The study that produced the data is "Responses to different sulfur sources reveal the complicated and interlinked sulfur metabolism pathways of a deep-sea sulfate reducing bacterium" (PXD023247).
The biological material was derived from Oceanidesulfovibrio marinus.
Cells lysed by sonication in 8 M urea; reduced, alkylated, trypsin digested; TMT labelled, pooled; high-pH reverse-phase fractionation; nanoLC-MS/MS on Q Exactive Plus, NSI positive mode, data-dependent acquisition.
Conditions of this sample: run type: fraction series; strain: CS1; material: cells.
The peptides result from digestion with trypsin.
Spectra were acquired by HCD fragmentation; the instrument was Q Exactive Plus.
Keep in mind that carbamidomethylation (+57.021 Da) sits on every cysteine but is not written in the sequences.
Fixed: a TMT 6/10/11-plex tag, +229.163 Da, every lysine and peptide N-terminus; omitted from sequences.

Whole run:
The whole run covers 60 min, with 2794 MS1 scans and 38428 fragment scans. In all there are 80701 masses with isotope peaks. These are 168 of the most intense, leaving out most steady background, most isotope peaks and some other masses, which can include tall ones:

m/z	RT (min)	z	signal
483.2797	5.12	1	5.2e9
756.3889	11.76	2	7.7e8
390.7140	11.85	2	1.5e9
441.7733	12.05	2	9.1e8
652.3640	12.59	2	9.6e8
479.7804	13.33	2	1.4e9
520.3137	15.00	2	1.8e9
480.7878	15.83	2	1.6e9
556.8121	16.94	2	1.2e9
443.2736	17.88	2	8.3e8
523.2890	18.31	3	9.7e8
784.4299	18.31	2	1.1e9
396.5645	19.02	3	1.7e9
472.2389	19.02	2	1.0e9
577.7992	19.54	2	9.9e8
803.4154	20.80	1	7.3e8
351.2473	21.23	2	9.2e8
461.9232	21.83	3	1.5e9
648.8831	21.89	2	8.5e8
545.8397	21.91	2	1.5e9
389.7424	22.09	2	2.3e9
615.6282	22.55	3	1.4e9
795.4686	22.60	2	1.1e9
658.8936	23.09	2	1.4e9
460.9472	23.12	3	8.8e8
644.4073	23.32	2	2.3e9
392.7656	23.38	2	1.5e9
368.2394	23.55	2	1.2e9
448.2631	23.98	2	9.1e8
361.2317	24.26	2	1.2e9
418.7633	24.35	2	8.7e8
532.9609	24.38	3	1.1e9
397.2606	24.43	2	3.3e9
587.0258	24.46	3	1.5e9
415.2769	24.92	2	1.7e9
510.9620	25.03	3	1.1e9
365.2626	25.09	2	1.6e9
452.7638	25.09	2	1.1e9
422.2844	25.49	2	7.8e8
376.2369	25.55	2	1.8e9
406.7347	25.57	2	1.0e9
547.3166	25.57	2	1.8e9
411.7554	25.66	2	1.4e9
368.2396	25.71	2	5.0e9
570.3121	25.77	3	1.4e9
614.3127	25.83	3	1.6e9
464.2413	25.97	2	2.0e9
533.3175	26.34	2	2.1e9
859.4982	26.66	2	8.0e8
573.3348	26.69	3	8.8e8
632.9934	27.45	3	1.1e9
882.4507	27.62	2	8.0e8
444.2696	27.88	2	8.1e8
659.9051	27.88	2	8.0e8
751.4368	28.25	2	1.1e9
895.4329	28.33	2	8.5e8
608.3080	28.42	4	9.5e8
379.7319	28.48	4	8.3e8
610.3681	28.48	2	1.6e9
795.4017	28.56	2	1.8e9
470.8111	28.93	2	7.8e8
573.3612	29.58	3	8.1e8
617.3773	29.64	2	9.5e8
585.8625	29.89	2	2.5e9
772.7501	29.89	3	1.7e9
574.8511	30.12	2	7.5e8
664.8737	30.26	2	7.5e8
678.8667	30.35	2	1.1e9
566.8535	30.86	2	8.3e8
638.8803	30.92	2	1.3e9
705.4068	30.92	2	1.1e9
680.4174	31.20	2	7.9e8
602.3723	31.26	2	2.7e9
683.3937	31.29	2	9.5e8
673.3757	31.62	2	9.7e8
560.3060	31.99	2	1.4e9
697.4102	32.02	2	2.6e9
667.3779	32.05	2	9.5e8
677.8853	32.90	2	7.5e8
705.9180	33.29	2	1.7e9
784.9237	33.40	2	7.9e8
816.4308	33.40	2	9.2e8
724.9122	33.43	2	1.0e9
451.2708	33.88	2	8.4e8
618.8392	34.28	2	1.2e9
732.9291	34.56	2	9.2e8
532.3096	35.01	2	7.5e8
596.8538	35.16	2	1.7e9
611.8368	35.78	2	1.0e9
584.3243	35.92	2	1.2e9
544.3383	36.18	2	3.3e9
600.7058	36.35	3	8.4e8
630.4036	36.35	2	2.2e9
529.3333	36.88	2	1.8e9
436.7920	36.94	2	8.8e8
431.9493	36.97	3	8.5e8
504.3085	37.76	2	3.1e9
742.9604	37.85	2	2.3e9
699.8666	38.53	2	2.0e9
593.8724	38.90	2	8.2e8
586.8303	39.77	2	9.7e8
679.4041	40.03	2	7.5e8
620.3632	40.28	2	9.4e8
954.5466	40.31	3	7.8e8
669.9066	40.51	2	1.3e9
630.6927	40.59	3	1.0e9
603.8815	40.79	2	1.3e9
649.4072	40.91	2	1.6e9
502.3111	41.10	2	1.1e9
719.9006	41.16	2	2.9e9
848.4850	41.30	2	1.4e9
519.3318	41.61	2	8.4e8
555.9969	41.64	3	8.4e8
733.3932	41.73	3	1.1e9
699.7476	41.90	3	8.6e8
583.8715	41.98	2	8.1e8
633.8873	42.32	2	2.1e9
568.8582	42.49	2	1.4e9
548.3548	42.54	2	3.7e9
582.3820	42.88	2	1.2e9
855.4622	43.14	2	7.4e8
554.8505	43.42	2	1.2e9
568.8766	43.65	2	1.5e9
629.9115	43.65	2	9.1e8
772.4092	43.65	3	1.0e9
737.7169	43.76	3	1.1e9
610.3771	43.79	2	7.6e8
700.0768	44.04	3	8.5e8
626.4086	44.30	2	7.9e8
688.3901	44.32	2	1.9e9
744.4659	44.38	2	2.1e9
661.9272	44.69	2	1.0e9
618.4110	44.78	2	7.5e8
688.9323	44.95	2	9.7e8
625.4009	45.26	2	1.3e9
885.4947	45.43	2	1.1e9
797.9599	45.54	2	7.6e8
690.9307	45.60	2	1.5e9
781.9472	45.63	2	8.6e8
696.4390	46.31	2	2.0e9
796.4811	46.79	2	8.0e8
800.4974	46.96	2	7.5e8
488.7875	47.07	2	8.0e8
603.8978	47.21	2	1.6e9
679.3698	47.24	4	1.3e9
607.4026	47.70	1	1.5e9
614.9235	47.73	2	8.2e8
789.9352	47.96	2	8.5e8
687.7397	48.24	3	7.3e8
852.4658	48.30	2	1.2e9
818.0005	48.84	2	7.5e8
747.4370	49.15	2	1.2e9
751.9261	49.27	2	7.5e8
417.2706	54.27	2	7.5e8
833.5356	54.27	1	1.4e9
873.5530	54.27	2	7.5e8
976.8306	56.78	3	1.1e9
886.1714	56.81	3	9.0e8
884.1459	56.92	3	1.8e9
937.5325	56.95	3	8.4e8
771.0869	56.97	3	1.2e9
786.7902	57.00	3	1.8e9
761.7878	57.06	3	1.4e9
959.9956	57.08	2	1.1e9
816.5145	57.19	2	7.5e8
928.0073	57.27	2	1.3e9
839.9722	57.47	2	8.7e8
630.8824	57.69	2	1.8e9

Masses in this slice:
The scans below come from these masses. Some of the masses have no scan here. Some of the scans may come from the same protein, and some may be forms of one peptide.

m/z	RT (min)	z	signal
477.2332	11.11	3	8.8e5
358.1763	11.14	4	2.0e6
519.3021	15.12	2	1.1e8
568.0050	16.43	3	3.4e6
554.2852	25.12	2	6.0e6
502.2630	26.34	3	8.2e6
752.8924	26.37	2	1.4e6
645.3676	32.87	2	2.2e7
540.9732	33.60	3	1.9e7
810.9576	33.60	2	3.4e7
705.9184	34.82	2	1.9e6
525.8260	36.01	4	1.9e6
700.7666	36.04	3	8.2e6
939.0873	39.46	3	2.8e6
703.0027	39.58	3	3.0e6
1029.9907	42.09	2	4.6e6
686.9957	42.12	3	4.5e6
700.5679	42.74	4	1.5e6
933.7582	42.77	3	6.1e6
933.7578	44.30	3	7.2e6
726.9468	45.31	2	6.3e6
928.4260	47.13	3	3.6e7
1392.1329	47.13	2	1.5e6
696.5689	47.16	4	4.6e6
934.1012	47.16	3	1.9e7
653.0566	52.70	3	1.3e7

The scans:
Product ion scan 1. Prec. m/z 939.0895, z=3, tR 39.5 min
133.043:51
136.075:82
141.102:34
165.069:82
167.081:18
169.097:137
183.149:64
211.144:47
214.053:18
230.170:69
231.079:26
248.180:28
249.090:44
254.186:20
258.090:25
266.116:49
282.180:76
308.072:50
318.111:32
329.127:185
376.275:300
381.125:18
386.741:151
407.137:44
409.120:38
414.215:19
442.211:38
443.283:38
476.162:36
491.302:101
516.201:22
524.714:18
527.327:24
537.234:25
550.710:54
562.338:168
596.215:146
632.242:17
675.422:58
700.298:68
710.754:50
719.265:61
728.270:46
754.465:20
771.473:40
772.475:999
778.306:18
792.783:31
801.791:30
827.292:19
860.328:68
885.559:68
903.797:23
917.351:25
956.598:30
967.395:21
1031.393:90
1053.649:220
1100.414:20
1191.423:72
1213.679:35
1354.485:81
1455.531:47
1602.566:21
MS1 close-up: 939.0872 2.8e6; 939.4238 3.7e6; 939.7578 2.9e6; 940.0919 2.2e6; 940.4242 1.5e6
Call: CM[Oxidation]YCGNCYTM[Oxidation]CPALPLADK
How sure: very strong, 99%
Competing matches: nothing close
Peaks accounted for: {"imm C(cam)": 133.043, "imm Y": 136.075, "internal PA-CO": 141.102, "internal PA": 169.097, "internal LP-CO": 183.149, "internal LP": 211.144, "cleaved tag": 230.170, "internal TM[Oxidation]-H2O": 231.079, "internal TM[Oxidation]": 249.090, "internal CP": 258.090, "internal PAL": 282.180, "internal M[Oxidation]C": 308.072, "internal CPA": 329.127, "y1": 376.275, "internal YCG": 381.125, "y5++": 386.741, "internal TM[Oxidation]C": 409.120, "internal CPAL": 442.211, "y6++": 443.283, "internal M[Oxidation]CPA": 476.162, "y2": 491.302, "y8++": 527.327, "b2": 537.234, "y3": 562.338, "y4": 675.422, "b3": 700.298, "y5-H2O": 754.465, "y5": 772.475, "b4": 860.328, "y6": 885.559, "b5": 917.351, "y7": 956.598, "b6-CH4SO": 967.395, "b6": 1031.393, "y8": 1053.649, "b7": 1191.423, "y9": 1213.679, "b8": 1354.485, "b9": 1455.531, "b10": 1602.566}

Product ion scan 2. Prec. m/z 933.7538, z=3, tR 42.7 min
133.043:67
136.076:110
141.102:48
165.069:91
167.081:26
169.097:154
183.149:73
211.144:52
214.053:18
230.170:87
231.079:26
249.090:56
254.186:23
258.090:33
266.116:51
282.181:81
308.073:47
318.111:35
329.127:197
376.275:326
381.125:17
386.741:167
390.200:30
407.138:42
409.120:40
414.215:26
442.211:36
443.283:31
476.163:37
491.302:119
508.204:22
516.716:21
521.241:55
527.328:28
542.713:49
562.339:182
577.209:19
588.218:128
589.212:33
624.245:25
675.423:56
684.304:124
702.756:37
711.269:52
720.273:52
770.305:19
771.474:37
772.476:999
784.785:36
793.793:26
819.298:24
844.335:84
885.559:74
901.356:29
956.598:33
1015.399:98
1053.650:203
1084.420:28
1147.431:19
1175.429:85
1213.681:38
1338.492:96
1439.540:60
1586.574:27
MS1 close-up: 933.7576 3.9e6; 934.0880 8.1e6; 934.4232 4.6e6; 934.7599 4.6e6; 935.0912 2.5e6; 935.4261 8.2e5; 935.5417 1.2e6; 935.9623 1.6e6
Relative to scan 1, this peptide measures about 16.01 Da lighter. Shared peaks include scan 1's y5, y5++, y6, y6++, y7, y8, y8++ and y9. Moved by the same mass: scan 1's b3 to 684.304, b4 to 844.335, b5 to 901.356, b6 to 1015.399, b7 to 1175.429.
Call: CMYCGNCYTM[Oxidation]CPALPLADK
How sure: very strong, 99%
Competing matches: nothing close
Peaks accounted for: {"imm C(cam)": 133.043, "imm Y": 136.076, "internal PA-CO": 141.102, "internal PA": 169.097, "internal LP-CO": 183.149, "internal LP": 211.144, "cleaved tag": 230.170, "internal TM[Oxidation]-H2O": 231.079, "internal TM[Oxidation]": 249.090, "internal CP": 258.090, "internal PAL": 282.181, "internal M[Oxidation]C": 308.073, "internal CPA": 329.127, "y1": 376.275, "internal YCG": 381.125, "y5++": 386.741, "b1": 390.200, "internal TM[Oxidation]C": 409.120, "internal CPAL": 442.211, "y6++": 443.283, "internal M[Oxidation]CPA": 476.163, "y2": 491.302, "b2": 521.241, "y8++": 527.328, "y3": 562.339, "y4": 675.423, "b3": 684.304, "y5": 772.476, "b4": 844.335, "y6": 885.559, "b5": 901.356, "y7": 956.598, "b6": 1015.399, "y8": 1053.650, "a7": 1147.431, "b7": 1175.429, "y9": 1213.681, "b8": 1338.492, "b9": 1439.540, "b10": 1586.574}

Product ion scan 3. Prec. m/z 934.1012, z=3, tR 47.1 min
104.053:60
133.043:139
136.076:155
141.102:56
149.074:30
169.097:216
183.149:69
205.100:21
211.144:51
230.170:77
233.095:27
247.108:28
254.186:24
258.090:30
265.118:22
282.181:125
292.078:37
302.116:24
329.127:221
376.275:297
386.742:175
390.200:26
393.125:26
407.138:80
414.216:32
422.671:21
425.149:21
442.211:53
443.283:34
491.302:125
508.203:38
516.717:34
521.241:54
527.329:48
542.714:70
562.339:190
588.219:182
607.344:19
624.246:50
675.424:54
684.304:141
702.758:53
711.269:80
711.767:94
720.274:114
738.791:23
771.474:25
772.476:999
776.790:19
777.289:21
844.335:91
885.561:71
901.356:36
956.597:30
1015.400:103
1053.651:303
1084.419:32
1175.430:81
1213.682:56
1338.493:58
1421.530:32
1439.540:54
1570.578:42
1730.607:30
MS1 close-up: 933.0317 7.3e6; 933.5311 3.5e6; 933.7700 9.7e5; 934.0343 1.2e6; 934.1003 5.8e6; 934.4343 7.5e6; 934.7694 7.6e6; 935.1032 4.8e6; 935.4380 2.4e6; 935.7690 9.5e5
Call: CMYCGNCYTM[Oxidation]CPALPLADK as its M+1 isotope
How sure: strong, 90%
Competing matches: nothing close
Peaks accounted for: {"imm M": 104.053, "imm C(cam)": 133.043, "imm Y": 136.076, "internal PA-CO": 141.102, "internal PA": 169.097, "internal LP-CO": 183.149, "internal LP": 211.144, "cleaved tag": 230.170, "internal YT-H2O": 247.108, "internal CP": 258.090, "internal YT": 265.118, "internal PAL": 282.181, "internal CPA": 329.127, "y1": 376.275, "y5++": 386.742, "b1": 390.200, "internal CYT-H2O": 407.138, "internal CYT": 425.149, "internal CPAL": 442.211, "y6++": 443.283, "y2": 491.302, "b2": 521.241, "y8++": 527.329, "y3": 562.339, "y9++": 607.344, "y4": 675.424, "b3": 684.304, "y5": 772.476, "b4": 844.335, "y6": 885.561, "b5": 901.356, "y7": 956.597, "b6": 1015.400, "y8": 1053.651, "b7": 1175.430, "y9": 1213.682, "b8": 1338.493, "b9-H2O": 1421.530, "b9": 1439.540}

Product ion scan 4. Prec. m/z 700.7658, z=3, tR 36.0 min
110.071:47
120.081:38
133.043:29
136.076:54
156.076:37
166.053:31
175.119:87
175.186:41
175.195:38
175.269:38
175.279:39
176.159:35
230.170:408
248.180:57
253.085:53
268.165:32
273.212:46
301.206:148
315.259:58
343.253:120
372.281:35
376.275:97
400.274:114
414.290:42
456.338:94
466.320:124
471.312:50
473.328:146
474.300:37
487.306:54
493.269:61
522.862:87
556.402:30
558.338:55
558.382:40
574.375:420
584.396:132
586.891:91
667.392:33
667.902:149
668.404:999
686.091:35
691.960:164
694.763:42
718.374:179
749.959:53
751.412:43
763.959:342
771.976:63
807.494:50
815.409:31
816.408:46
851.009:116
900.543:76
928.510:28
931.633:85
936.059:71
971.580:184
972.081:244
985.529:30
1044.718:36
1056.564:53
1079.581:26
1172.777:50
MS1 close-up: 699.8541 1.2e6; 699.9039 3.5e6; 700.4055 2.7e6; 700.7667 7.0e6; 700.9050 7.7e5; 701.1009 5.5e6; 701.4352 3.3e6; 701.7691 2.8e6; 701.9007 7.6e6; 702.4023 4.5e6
Call: AVSACPLGAIKPTK
How sure: very strong, 99%
Competing matches: nothing close
Peaks accounted for: {"imm C(cam)": 133.043, "cleaved tag": 230.170, "internal PLG": 268.165, "a1": 273.212, "b1": 301.206, "a2": 372.281, "y1": 376.275, "b2": 400.274, "y4++": 466.320, "b3": 487.306, "y5++": 522.862, "b4": 558.338, "y6++": 558.382, "y3": 574.375, "y7++": 586.891, "y9++": 691.960, "precursor-H2O+++": 694.763, "b5": 718.374, "b11++": 763.959, "y10++": 771.976, "y11++": 807.494, "y12++": 851.009, "y13++": 900.543, "b7": 928.510, "y4": 931.633, "b8": 985.529, "y5": 1044.718, "b9": 1056.564, "y7": 1172.777}

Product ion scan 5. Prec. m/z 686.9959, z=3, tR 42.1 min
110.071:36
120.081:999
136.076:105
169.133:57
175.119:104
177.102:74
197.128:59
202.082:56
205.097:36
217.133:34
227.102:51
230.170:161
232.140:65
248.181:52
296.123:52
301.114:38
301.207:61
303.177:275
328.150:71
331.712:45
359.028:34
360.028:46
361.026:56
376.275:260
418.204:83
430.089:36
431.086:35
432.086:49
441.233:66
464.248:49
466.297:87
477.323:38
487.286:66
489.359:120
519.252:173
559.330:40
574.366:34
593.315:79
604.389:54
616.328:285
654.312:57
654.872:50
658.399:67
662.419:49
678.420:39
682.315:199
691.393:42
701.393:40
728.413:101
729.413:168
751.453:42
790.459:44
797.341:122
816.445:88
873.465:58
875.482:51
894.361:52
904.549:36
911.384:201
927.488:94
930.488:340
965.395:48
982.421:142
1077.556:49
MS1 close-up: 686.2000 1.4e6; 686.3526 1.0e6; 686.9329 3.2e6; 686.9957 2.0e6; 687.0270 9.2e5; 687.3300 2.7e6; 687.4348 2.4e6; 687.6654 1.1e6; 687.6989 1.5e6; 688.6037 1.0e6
Call: AWELSGGFANDYTDAGR
How sure: very strong, 99%
Competing matches: nothing close
Peaks accounted for: {"imm F": 120.081, "imm Y": 136.076, "y1": 175.119, "internal GF-CO": 177.102, "internal SGG": 202.082, "internal GF": 205.097, "cleaved tag": 230.170, "y2": 232.140, "internal AND": 301.114, "b1": 301.207, "y3": 303.177, "y4": 418.204, "b2": 487.286, "y5": 519.252, "b3": 616.328, "y6": 682.315, "b4": 729.413, "y7": 797.341, "b5": 816.445, "b6": 873.465, "y8-NH3": 894.361, "y8": 911.384, "b7": 930.488, "y9-NH3": 965.395, "y9": 982.421, "b8": 1077.556}

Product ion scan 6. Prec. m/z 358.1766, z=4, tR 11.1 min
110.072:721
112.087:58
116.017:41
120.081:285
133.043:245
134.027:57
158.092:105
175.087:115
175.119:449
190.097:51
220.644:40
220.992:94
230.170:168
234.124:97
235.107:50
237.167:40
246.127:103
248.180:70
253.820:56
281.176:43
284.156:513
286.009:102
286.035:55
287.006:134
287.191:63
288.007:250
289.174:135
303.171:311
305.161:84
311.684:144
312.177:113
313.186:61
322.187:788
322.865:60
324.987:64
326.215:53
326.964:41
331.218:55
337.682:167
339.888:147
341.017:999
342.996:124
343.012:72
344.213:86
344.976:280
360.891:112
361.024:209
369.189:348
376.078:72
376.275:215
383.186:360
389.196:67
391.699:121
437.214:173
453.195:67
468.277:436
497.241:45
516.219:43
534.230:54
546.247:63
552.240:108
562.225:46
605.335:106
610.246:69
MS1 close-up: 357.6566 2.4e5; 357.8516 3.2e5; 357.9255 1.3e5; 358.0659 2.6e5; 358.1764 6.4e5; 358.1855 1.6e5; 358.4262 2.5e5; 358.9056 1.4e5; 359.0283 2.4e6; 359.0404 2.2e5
Call: THHCIDDFR
How sure: very strong, 99%
Competing matches: nothing close
Peaks accounted for: {"imm H": 110.072, "imm R-NH3": 112.087, "imm F": 120.081, "imm C(cam)": 133.043, "y1-NH3": 158.092, "y1": 175.119, "cleaved tag": 230.170, "b3++": 303.171, "y2-NH3": 305.161, "y2": 322.187, "b1": 331.218, "b4++": 383.186, "y3": 437.214, "b2": 468.277, "b6++": 497.241, "y4-H2O": 534.230, "y4": 552.240, "b3": 605.335}

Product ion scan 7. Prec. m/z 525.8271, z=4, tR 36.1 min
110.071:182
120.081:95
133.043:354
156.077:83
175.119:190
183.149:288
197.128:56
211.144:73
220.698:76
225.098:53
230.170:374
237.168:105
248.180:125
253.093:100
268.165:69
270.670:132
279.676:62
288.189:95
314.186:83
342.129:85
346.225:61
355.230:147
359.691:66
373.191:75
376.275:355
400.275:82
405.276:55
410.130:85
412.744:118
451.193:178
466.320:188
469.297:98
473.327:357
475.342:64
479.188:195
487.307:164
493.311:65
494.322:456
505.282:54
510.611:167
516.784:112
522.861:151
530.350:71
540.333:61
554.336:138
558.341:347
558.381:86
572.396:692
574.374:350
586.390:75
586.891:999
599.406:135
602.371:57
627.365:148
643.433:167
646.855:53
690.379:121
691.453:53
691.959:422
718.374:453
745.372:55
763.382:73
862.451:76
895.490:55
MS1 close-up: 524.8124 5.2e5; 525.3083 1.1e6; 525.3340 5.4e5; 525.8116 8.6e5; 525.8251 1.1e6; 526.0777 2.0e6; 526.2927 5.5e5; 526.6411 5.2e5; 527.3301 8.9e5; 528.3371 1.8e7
The same neutral mass as scan 4, at another charge and at about the same time. Recurring here: that scan's b5, y1, y3, y4++, y5++, y6++, y7++ and y9++.
Call: AVSACPLGAIKPTK
How sure: strong, 95%
Competing matches: nothing close
Peaks accounted for: {"imm C(cam)": 133.043, "cleaved tag": 230.170, "internal PLG": 268.165, "internal LGAI": 355.230, "y1": 376.275, "b2": 400.275, "y4++": 466.320, "b3-H2O": 469.297, "b3": 487.307, "y5++": 522.861, "a4": 530.350, "b4-H2O": 540.333, "b4": 558.341, "y6++": 558.381, "y3": 574.374, "y7++": 586.891, "internal GAIK": 599.406, "y8++": 643.433, "a5": 690.379, "y9++": 691.959, "b5": 718.374}

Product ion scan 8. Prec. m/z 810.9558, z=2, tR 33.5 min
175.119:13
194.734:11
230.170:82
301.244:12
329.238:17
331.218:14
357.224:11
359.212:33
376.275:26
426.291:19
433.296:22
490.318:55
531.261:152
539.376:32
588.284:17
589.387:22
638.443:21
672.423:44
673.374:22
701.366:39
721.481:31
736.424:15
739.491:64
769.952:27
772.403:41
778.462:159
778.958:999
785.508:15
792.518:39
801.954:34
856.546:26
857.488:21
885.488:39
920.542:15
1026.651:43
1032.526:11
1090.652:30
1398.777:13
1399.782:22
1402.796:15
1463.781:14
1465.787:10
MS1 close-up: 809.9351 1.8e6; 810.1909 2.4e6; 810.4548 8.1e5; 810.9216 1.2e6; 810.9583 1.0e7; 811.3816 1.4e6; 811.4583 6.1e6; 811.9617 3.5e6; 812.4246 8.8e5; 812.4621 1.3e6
Call: EGDGIAIM[Oxidation]VGGK
How sure: very strong, 99%
Competing matches: nothing close
Peaks accounted for: {"cleaved tag": 230.170, "a1": 331.218, "b1": 359.212, "y1": 376.275, "y2": 433.296, "y3": 490.318, "b3": 531.261, "b4": 588.284, "y4": 589.387, "y5-CH4SO": 672.423, "a5": 673.374, "b5": 701.366, "y5": 736.424, "b6": 772.403, "precursor-CH4SO++": 778.958, "y6-CH4SO": 785.508, "precursor-H2O++": 801.954, "y7-CH4SO": 856.546, "a7": 857.488, "b7": 885.488, "y7": 920.542, "y9-CH4SO": 1026.651, "b8": 1032.526, "y9": 1090.652}

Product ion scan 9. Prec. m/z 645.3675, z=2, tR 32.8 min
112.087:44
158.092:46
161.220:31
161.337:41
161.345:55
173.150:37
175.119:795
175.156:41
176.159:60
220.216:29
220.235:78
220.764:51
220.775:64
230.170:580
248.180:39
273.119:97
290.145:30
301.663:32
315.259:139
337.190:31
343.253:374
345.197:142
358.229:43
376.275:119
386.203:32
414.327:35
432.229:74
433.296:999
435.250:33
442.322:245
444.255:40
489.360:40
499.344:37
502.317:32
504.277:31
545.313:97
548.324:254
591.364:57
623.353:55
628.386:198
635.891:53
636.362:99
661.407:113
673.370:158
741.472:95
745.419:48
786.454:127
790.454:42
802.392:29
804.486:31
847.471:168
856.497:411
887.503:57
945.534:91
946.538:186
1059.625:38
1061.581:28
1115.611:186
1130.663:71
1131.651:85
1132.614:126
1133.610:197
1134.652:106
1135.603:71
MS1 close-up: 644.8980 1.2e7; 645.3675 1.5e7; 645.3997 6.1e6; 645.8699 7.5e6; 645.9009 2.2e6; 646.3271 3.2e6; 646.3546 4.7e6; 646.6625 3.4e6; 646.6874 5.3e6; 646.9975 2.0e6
Call: DSIQLTLDR
How sure: very strong, 99%
Competing matches: nothing close
Peaks accounted for: {"imm R-NH3": 112.087, "y1-NH3": 158.092, "y1": 175.119, "cleaved tag": 230.170, "y2-NH3": 273.119, "y2": 290.145, "b1": 345.197, "y3-NH3": 386.203, "b2": 432.229, "y4": 504.277, "b3": 545.313, "precursor-H2O++": 636.362, "b4": 673.370, "y6": 745.419, "b5": 786.454, "b6": 887.503, "y8": 945.534, "b8": 1115.611}

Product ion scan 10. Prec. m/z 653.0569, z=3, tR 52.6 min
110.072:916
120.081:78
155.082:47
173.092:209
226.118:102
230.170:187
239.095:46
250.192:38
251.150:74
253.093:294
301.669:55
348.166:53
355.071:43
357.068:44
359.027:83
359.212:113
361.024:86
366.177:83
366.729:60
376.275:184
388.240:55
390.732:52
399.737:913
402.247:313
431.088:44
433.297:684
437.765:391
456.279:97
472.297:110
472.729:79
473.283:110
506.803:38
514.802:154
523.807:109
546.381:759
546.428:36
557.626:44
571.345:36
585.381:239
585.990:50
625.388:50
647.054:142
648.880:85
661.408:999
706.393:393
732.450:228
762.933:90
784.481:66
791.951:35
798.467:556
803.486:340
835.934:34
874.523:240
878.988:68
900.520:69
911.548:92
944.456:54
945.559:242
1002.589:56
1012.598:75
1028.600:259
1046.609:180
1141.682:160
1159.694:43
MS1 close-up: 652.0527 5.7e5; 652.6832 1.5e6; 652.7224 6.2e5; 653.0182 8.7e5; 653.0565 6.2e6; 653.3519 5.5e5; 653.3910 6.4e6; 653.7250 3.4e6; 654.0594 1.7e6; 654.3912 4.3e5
Call: EILFAAATLHDLGK
How sure: very strong, 99%
Competing matches: nothing close
Peaks accounted for: {"imm H": 110.072, "imm F": 120.081, "internal AT-H2O": 155.082, "internal AT": 173.092, "cleaved tag": 230.170, "internal LH": 251.150, "internal HD": 253.093, "b1": 359.212, "internal LHD": 366.177, "y1": 376.275, "y5-H2O++": 390.732, "y5++": 399.737, "y2": 433.297, "y6++": 456.279, "b2": 472.297, "y7++": 506.803, "y3": 546.381, "b3": 585.381, "precursor-H2O+++": 647.054, "b10++": 648.880, "y4": 661.408, "b11++": 706.393, "b4": 732.450, "b12++": 762.933, "y5": 798.467, "b5": 803.486, "b6": 874.523, "y6": 911.548, "b7": 945.559, "y7": 1012.598, "b8-H2O": 1028.600, "b8": 1046.609, "b9-H2O": 1141.682, "b9": 1159.694}

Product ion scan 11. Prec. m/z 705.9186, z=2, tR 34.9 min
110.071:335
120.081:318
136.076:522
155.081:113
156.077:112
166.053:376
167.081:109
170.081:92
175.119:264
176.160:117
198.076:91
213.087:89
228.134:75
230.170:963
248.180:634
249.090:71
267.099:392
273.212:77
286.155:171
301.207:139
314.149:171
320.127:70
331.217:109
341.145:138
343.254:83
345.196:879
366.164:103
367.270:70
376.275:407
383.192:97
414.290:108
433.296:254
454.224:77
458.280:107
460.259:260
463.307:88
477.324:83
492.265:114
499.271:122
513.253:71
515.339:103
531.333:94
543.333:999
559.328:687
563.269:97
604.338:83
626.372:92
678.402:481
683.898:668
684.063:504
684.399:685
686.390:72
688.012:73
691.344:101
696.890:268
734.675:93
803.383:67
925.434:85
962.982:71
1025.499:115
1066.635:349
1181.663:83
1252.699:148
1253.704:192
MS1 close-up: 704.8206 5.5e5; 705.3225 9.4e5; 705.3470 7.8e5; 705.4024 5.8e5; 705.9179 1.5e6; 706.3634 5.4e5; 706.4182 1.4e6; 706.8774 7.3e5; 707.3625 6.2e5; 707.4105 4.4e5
Call: N[Deamidated]IVEVYSK
How sure: very strong, 99%
Competing matches: nothing close
Peaks accounted for: {"imm Y": 136.076, "cleaved tag": 230.170, "b1": 345.196, "y1": 376.275, "b2": 458.280, "y2": 463.307, "y3": 626.372, "b4": 686.390, "y7": 1066.635}

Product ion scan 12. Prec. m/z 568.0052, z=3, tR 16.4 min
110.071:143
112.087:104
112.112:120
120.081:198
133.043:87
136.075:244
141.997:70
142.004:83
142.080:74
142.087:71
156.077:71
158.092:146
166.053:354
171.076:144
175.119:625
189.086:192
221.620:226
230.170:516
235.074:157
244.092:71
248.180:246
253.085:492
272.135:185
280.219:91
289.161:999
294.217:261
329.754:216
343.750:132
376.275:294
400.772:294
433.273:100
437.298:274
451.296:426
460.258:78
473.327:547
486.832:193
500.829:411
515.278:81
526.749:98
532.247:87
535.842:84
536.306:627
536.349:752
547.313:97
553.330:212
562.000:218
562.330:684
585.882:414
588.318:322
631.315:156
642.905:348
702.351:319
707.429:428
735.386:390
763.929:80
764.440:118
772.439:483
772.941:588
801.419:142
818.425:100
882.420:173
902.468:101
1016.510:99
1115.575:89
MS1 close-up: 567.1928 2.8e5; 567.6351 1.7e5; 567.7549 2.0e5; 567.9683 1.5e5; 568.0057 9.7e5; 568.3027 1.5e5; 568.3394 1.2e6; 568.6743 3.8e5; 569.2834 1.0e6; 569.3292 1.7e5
Call: KVNTVAVNENR
How sure: very strong, 99%
Competing matches: nothing close
Peaks accounted for: {"imm R-NH3": 112.087, "y1-NH3": 158.092, "y1": 175.119, "cleaved tag": 230.170, "internal NE": 244.092, "y2-NH3": 272.135, "y2": 289.161, "b1++": 294.217, "b2++": 343.750, "b3++": 400.772, "b4++": 451.296, "b5++": 500.829, "y4": 532.247, "b6++": 536.349, "precursor-H2O+++": 562.000, "precursor-NH3+++": 562.330, "b7++": 585.882, "y5": 631.315, "b8++": 642.905, "y6": 702.351, "b9++": 707.429, "b10++": 764.440, "y7": 801.419, "y8": 902.468, "y9": 1016.510, "y10": 1115.575}

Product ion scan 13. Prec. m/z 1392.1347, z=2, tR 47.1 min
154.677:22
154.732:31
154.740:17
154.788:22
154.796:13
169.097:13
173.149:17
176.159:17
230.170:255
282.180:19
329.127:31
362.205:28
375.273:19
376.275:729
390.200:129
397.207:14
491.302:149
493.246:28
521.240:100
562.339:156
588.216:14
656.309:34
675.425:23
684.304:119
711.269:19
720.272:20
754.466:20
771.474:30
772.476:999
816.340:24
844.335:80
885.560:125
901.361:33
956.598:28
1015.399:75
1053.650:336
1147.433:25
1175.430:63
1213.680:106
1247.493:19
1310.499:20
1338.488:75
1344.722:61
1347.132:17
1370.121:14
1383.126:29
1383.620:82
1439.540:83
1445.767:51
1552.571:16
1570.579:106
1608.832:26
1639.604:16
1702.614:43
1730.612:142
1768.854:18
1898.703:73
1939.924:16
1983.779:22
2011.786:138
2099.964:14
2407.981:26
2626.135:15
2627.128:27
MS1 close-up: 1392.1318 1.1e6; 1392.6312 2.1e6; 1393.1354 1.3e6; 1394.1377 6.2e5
Against scan 2, this peptide measures about 15.98 Da lighter. Shared peaks include that scan's y2, y3, y4, y5, y6, y7, y8 and y9. Moved by the same mass: scan 2's b10 to 1570.579.
Call: CMYCGNCYTMCPALPLADK
How sure: very strong, 99%
Competing matches: nothing close
Peaks accounted for: {"internal PA": 169.097, "cleaved tag": 230.170, "internal PAL": 282.180, "internal CPA": 329.127, "a1": 362.205, "y1": 376.275, "b1": 390.200, "internal PLAD": 397.207, "y2": 491.302, "a2": 493.246, "b2": 521.240, "y3": 562.339, "a3": 656.309, "y4": 675.425, "b3": 684.304, "y5-H2O": 754.466, "y5": 772.476, "a4": 816.340, "b4": 844.335, "y6": 885.560, "b5": 901.361, "y7": 956.598, "b6": 1015.399, "y8": 1053.650, "a7": 1147.433, "b7": 1175.430, "y9": 1213.680, "a8": 1310.499, "b8": 1338.488, "y10": 1344.722, "precursor-H2O++": 1383.126, "precursor-NH3++": 1383.620, "b9": 1439.540, "y11": 1445.767, "b10-H2O": 1552.571, "b10": 1570.579, "y12": 1608.832, "a11": 1702.614, "b11": 1730.612, "y13": 1768.854, "b13": 1898.703, "y15": 1939.924, "a14": 1983.779, "b14": 2011.786, "y16": 2099.964, "b18": 2407.981}

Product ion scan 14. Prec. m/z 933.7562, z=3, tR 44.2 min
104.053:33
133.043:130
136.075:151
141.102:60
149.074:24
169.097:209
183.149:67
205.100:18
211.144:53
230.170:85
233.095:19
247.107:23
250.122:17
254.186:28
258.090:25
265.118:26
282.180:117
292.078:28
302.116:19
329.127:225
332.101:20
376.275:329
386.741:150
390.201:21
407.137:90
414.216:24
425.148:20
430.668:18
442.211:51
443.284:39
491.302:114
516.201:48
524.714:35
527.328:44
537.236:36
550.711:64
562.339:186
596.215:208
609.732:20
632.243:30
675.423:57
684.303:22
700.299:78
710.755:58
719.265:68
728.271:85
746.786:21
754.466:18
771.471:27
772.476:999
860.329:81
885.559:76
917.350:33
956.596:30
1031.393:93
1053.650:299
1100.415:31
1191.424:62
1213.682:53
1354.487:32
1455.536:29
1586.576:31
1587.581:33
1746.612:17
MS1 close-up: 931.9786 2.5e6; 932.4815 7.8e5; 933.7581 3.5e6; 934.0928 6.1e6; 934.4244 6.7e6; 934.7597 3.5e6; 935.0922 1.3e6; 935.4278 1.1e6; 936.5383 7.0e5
Same precursor as scan 2. A modification may sit on another residue here, which would move the fragments between the two sites. The peaks in common include that scan's y5, y5++, y6, y6++, y7, y8, y8++ and y9.
Call: CM[Oxidation]YCGNCYTMCPALPLADK
How sure: very strong, 99%
Competing matches: nothing close
Peaks accounted for: {"imm M": 104.053, "imm C(cam)": 133.043, "imm Y": 136.075, "internal PA-CO": 141.102, "internal PA": 169.097, "internal LP-CO": 183.149, "internal TM-CO": 205.100, "internal LP": 211.144, "cleaved tag": 230.170, "internal TM": 233.095, "internal YT-H2O": 247.107, "internal CP": 258.090, "internal YT": 265.118, "internal PAL": 282.180, "internal MC": 292.078, "internal CPA": 329.127, "internal CGN": 332.101, "y1": 376.275, "y5++": 386.741, "b1": 390.201, "internal CYT-H2O": 407.137, "internal CYT": 425.148, "internal CPAL": 442.211, "y6++": 443.284, "y2": 491.302, "y8++": 527.328, "b2": 537.236, "y3": 562.339, "y4": 675.423, "b3": 700.299, "y5-H2O": 754.466, "y5": 772.476, "b4": 860.329, "y6": 885.559, "b5": 917.350, "y7": 956.596, "b6": 1031.393, "y8": 1053.650, "b7": 1191.424, "y9": 1213.682, "b8": 1354.487, "b9": 1455.536, "b10": 1586.576, "b10 M+1": 1587.581, "b11": 1746.612}

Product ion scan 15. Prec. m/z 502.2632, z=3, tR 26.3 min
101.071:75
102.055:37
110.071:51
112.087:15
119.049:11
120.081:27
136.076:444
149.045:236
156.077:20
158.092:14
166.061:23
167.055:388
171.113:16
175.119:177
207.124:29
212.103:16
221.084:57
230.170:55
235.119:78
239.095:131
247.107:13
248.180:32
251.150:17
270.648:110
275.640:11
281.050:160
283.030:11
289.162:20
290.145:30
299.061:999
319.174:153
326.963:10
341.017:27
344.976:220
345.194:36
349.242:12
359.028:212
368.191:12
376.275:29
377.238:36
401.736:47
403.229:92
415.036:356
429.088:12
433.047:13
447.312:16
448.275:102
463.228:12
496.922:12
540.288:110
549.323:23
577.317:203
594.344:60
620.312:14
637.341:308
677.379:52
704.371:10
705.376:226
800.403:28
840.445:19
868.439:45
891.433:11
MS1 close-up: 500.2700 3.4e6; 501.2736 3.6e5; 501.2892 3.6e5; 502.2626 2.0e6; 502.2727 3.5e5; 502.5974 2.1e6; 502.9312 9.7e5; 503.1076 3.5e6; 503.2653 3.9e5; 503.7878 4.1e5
Call: FAEQYPHLDR
How sure: very strong, 99%
Competing matches: nothing close
Peaks accounted for: {"imm Q": 101.071, "imm E": 102.055, "imm H": 110.071, "imm R-NH3": 112.087, "imm F": 120.081, "imm Y": 136.076, "y1-NH3": 158.092, "y1": 175.119, "cleaved tag": 230.170, "y4++": 270.648, "y2": 290.145, "y5++": 319.174, "a1": 349.242, "b1": 377.238, "y3": 403.229, "b2": 448.275, "internal PHLD": 463.228, "y4": 540.288, "a3": 549.323, "b3": 577.317, "y5-NH3": 620.312, "y5": 637.341, "a4": 677.379, "b4": 705.376, "y6": 800.403, "a5": 840.445, "b5": 868.439}

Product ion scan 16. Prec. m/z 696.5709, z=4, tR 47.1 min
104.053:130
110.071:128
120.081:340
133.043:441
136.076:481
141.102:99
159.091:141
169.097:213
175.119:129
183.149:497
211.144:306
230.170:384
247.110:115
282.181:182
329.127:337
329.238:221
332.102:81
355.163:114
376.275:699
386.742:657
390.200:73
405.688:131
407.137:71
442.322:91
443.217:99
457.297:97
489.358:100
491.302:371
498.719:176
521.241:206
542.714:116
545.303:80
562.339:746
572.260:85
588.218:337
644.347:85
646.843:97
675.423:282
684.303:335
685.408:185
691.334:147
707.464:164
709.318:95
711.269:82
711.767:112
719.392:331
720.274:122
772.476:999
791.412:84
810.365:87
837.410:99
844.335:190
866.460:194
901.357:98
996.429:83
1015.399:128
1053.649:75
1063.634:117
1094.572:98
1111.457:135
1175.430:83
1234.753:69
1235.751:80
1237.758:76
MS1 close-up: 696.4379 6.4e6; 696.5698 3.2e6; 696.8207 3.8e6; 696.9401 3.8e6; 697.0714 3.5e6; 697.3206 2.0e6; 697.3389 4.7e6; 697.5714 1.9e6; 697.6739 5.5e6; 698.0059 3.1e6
The same neutral mass as scan 13, in a different charge state and at about the same time. Recurring here: scan 13's b6, b7, y1, y2, y3, y4, y5 and y8.
Call: CMYCGNCYTMCPALPLADK
How sure: very strong, 99%
Competing matches: nothing close
Peaks accounted for: {"imm M": 104.053, "imm C(cam)": 133.043, "imm Y": 136.076, "internal PA-CO": 141.102, "internal PA": 169.097, "internal LP-CO": 183.149, "internal LP": 211.144, "cleaved tag": 230.170, "internal PAL": 282.181, "internal CPA": 329.127, "internal CGN": 332.102, "y1": 376.275, "y5++": 386.742, "b1": 390.200, "y2": 491.302, "b2": 521.241, "y3": 562.339, "y4": 675.423, "b3": 684.303, "y5": 772.476, "b4": 844.335, "b5": 901.357, "b6": 1015.399, "y8": 1053.649, "b7": 1175.430}
Probably mixed in: NIFDFLDGETHEHMR, charge 3, m/z 697.34; its peaks: y1 175.119, y3 443.217, b2 457.297, y4 572.260, y5 709.318, b4 719.392, y6 810.365, b5 866.460, y8 996.429, b7 1094.572, y9 1111.457

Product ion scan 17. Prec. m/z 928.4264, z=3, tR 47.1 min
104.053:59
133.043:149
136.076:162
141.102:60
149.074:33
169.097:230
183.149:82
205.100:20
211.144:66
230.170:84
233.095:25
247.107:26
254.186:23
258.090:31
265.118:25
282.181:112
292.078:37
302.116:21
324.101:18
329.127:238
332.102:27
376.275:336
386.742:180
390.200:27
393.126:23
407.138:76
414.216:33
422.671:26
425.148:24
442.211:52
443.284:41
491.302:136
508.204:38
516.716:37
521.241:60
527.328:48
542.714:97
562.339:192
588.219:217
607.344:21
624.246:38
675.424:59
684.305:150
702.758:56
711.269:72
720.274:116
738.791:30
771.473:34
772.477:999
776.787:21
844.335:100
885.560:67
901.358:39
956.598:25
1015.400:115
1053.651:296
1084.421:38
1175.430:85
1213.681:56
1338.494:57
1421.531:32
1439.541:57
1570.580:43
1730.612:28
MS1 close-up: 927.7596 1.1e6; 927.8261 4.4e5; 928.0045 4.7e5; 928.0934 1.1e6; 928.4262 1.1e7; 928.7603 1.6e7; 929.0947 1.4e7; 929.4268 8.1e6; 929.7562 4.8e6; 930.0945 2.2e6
Same neutral mass as scan 13, in a different charge state and at about the same time. Shared peaks include that scan's y2, y3, y4, y5, y6, y7, y8 and y9.
Call: CMYCGNCYTMCPALPLADK
How sure: very strong, 99%
Competing matches: nothing close
Peaks accounted for: {"imm M": 104.053, "imm C(cam)": 133.043, "imm Y": 136.076, "internal PA-CO": 141.102, "internal PA": 169.097, "internal LP-CO": 183.149, "internal TM-CO": 205.100, "internal LP": 211.144, "cleaved tag": 230.170, "internal TM": 233.095, "internal YT-H2O": 247.107, "internal CP": 258.090, "internal YT": 265.118, "internal PAL": 282.181, "internal MC": 292.078, "internal YC": 324.101, "internal CPA": 329.127, "internal CGN": 332.102, "y1": 376.275, "y5++": 386.742, "b1": 390.200, "internal TMC": 393.126, "internal CYT-H2O": 407.138, "internal CYT": 425.148, "internal CPAL": 442.211, "y6++": 443.284, "y2": 491.302, "b2": 521.241, "y8++": 527.328, "y3": 562.339, "y9++": 607.344, "y4": 675.424, "b3": 684.305, "y5": 772.477, "b4": 844.335, "y6": 885.560, "b5": 901.358, "y7": 956.598, "b6": 1015.400, "y8": 1053.651, "b7": 1175.430, "y9": 1213.681, "b8": 1338.494, "b9-H2O": 1421.531, "b9": 1439.541, "b10": 1570.580, "b11": 1730.612}

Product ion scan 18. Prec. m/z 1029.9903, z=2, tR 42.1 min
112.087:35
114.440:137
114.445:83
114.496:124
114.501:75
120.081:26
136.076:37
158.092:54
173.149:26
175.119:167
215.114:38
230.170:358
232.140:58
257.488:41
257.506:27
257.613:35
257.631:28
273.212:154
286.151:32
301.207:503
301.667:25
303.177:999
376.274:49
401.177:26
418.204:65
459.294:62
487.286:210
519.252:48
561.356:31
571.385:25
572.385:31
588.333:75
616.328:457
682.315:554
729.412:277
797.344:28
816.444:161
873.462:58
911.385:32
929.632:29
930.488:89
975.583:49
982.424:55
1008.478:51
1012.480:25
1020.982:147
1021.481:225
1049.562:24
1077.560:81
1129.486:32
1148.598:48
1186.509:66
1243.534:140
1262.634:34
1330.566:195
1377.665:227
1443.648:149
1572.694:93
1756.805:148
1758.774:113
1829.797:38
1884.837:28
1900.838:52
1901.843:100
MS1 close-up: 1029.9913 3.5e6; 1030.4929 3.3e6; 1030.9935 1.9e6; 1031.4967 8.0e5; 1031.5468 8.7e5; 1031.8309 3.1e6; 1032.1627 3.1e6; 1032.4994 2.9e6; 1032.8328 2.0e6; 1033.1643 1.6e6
Same neutral mass as scan 5, in a different charge state and at about the same time. Recurring here: that scan's y2, y3, y4, y5, y6, y7, y8 and y9.
Call: AWELSGGFANDYTDAGR
How sure: very strong, 99%
Competing matches: nothing close
Peaks accounted for: {"imm R-NH3": 112.087, "imm F": 120.081, "imm Y": 136.076, "y1-NH3": 158.092, "y1": 175.119, "y2-NH3": 215.114, "cleaved tag": 230.170, "y2": 232.140, "a1": 273.212, "y3-NH3": 286.151, "b1": 301.207, "y3": 303.177, "y4-NH3": 401.177, "y4": 418.204, "a2": 459.294, "b2": 487.286, "y5": 519.252, "a3": 588.333, "b3": 616.328, "y6": 682.315, "b4": 729.412, "y7": 797.344, "b5": 816.444, "b6": 873.462, "y8": 911.385, "b7": 930.488, "y9": 982.424, "precursor-H2O++": 1020.982, "precursor-NH3++": 1021.481, "a8": 1049.562, "b8": 1077.560, "y10": 1129.486, "b9": 1148.598, "y11": 1186.509, "y12": 1243.534, "b10": 1262.634, "y13": 1330.566, "b11": 1377.665, "y14": 1443.648, "y15": 1572.694, "b14": 1756.805, "y16": 1758.774}

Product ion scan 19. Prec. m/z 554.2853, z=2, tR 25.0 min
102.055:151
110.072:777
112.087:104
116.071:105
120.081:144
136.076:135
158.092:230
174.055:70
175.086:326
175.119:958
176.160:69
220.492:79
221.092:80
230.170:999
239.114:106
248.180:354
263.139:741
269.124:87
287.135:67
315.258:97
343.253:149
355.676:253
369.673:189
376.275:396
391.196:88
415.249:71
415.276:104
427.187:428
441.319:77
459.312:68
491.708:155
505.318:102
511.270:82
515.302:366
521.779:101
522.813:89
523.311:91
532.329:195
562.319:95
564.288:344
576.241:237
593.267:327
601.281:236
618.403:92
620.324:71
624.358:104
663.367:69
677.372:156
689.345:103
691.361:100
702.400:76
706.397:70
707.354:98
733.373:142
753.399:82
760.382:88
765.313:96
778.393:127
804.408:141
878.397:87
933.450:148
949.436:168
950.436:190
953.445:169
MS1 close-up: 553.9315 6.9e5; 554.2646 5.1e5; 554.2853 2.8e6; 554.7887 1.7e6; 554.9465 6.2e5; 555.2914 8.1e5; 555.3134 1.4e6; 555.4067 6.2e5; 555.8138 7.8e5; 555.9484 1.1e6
Call: LGDW[Dioxidation]AER
How sure: strong, 90%
Competing matches: nothing close
Peaks accounted for: {"imm E": 102.055, "imm R-NH3": 112.087, "y1-NH3": 158.092, "y1": 175.119, "cleaved tag": 230.170, "y2-NH3": 287.135, "a1": 315.258, "b1": 343.253, "b3": 515.302, "y4-NH3": 576.241, "y4": 593.267, "b4": 733.373, "y6": 765.313, "b5": 804.408, "b6": 933.450}

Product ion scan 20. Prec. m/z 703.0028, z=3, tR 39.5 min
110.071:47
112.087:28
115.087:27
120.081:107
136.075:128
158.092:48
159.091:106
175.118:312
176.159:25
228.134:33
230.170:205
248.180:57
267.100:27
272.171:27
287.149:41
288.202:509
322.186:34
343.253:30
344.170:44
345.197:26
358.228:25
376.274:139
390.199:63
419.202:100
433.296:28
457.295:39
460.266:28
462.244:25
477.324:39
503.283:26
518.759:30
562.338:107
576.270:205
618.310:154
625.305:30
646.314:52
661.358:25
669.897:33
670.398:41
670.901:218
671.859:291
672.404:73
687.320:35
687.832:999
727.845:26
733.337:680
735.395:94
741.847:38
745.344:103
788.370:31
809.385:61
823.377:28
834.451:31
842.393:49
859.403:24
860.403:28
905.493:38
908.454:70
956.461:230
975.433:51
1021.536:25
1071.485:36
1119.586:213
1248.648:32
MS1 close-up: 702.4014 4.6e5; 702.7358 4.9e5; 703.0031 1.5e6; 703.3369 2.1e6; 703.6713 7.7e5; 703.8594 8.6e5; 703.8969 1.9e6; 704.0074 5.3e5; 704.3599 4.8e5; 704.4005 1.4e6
Call: CIDDFRDPAYYTWR
How sure: very strong, 99%
Competing matches: nothing close
Peaks accounted for: {"imm R-NH3": 112.087, "imm F": 120.081, "imm Y": 136.075, "y1-NH3": 158.092, "imm W": 159.091, "y1": 175.118, "cleaved tag": 230.170, "y2-NH3": 344.170, "b1": 390.199, "internal DFR": 419.202, "y3": 462.244, "b2": 503.283, "b6++": 518.759, "b7++": 576.270, "b3": 618.310, "y4": 625.305, "y10++": 687.832, "b4": 733.337, "b10++": 741.847, "y11++": 745.344, "y5": 788.370, "b11++": 823.377, "y6": 859.403, "y7": 956.461, "y8": 1071.485}

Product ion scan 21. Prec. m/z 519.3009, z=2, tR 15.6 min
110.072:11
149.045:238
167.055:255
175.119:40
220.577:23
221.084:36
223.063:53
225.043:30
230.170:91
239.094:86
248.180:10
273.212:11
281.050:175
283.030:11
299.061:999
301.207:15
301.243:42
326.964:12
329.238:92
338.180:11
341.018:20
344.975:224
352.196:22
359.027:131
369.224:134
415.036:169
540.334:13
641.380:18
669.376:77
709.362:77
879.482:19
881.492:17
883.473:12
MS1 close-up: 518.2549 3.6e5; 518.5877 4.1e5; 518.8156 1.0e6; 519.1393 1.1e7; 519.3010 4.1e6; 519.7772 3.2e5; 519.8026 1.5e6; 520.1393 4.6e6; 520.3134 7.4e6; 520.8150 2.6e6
Call: VPNEPPR
How sure: strong, 90%
Competing matches: nothing close
Peaks accounted for: {"y1": 175.119, "cleaved tag": 230.170, "a1": 301.243, "b1": 329.238, "y3-NH3": 352.196, "y3": 369.224, "b3": 540.334, "a4": 641.380, "b4": 669.376, "y6": 709.362}

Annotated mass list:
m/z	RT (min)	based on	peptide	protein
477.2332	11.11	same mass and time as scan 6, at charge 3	THHCIDDFR	dsrB
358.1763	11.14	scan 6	THHCIDDFR	dsrB
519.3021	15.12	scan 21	VPNEPPR	dsrB
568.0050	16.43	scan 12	KVNTVAVNENR	dsrB
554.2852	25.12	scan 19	LGDW[Dioxidation]AER	dsrB
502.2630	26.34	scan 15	FAEQYPHLDR	HD domain-containing protein (A0ABX6NDX7)
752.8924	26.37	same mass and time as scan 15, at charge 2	FAEQYPHLDR	HD domain-containing protein (A0ABX6NDX7)
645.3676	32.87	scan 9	DSIQLTLDR	HD domain-containing protein (A0ABX6NDX7)
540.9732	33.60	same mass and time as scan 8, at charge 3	EGDGIAIM[Oxidation]VGGK	dsrB
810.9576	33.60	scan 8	EGDGIAIM[Oxidation]VGGK	dsrB
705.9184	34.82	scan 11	N[Deamidated]IVEVYSK	dsrB
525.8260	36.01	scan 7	AVSACPLGAIKPTK	dsrB
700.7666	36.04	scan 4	AVSACPLGAIKPTK	dsrB
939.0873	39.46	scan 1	CM[Oxidation]YCGNCYTM[Oxidation]CPALPLADK	dsrB
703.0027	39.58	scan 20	CIDDFRDPAYYTWR	dsrB
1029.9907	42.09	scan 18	AWELSGGFANDYTDAGR	HD domain-containing protein (A0ABX6NDX7)
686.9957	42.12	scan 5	AWELSGGFANDYTDAGR	HD domain-containing protein (A0ABX6NDX7)
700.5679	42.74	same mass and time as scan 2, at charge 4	CMYCGNCYTM[Oxidation]CPALPLADK	dsrB
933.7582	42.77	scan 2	CMYCGNCYTM[Oxidation]CPALPLADK	dsrB
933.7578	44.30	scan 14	CM[Oxidation]YCGNCYTMCPALPLADK	dsrB
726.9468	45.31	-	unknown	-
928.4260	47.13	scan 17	CMYCGNCYTMCPALPLADK	dsrB
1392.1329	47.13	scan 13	CMYCGNCYTMCPALPLADK	dsrB
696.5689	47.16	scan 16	CMYCGNCYTMCPALPLADK	dsrB
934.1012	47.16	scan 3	CMYCGNCYTM[Oxidation]CPALPLADK as its M+1 isotope	dsrB
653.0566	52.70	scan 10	EILFAAATLHDLGK	HD domain-containing protein (A0ABX6NDX7)

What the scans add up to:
- Scans 1, 2, 3, 4, 6, 7, 8, 11, 12, 13, 14, 16, 17, 19, 20 and 21: 9 peptides of Dissimilatory-type sulfite reductase subunit beta (dsrB, A0A6P1ZKV4). These scans cover residues 227-240, 247-288, 306-312, 322-329, 337-343 and 358-374 of its 386 residues.
- Scans 5, 9, 10, 15 and 18: 4 peptides of HD domain-containing protein (E8L03_05645, A0ABX6NDX7). These scans cover residues 91-99 and 206-246 of its 383 residues.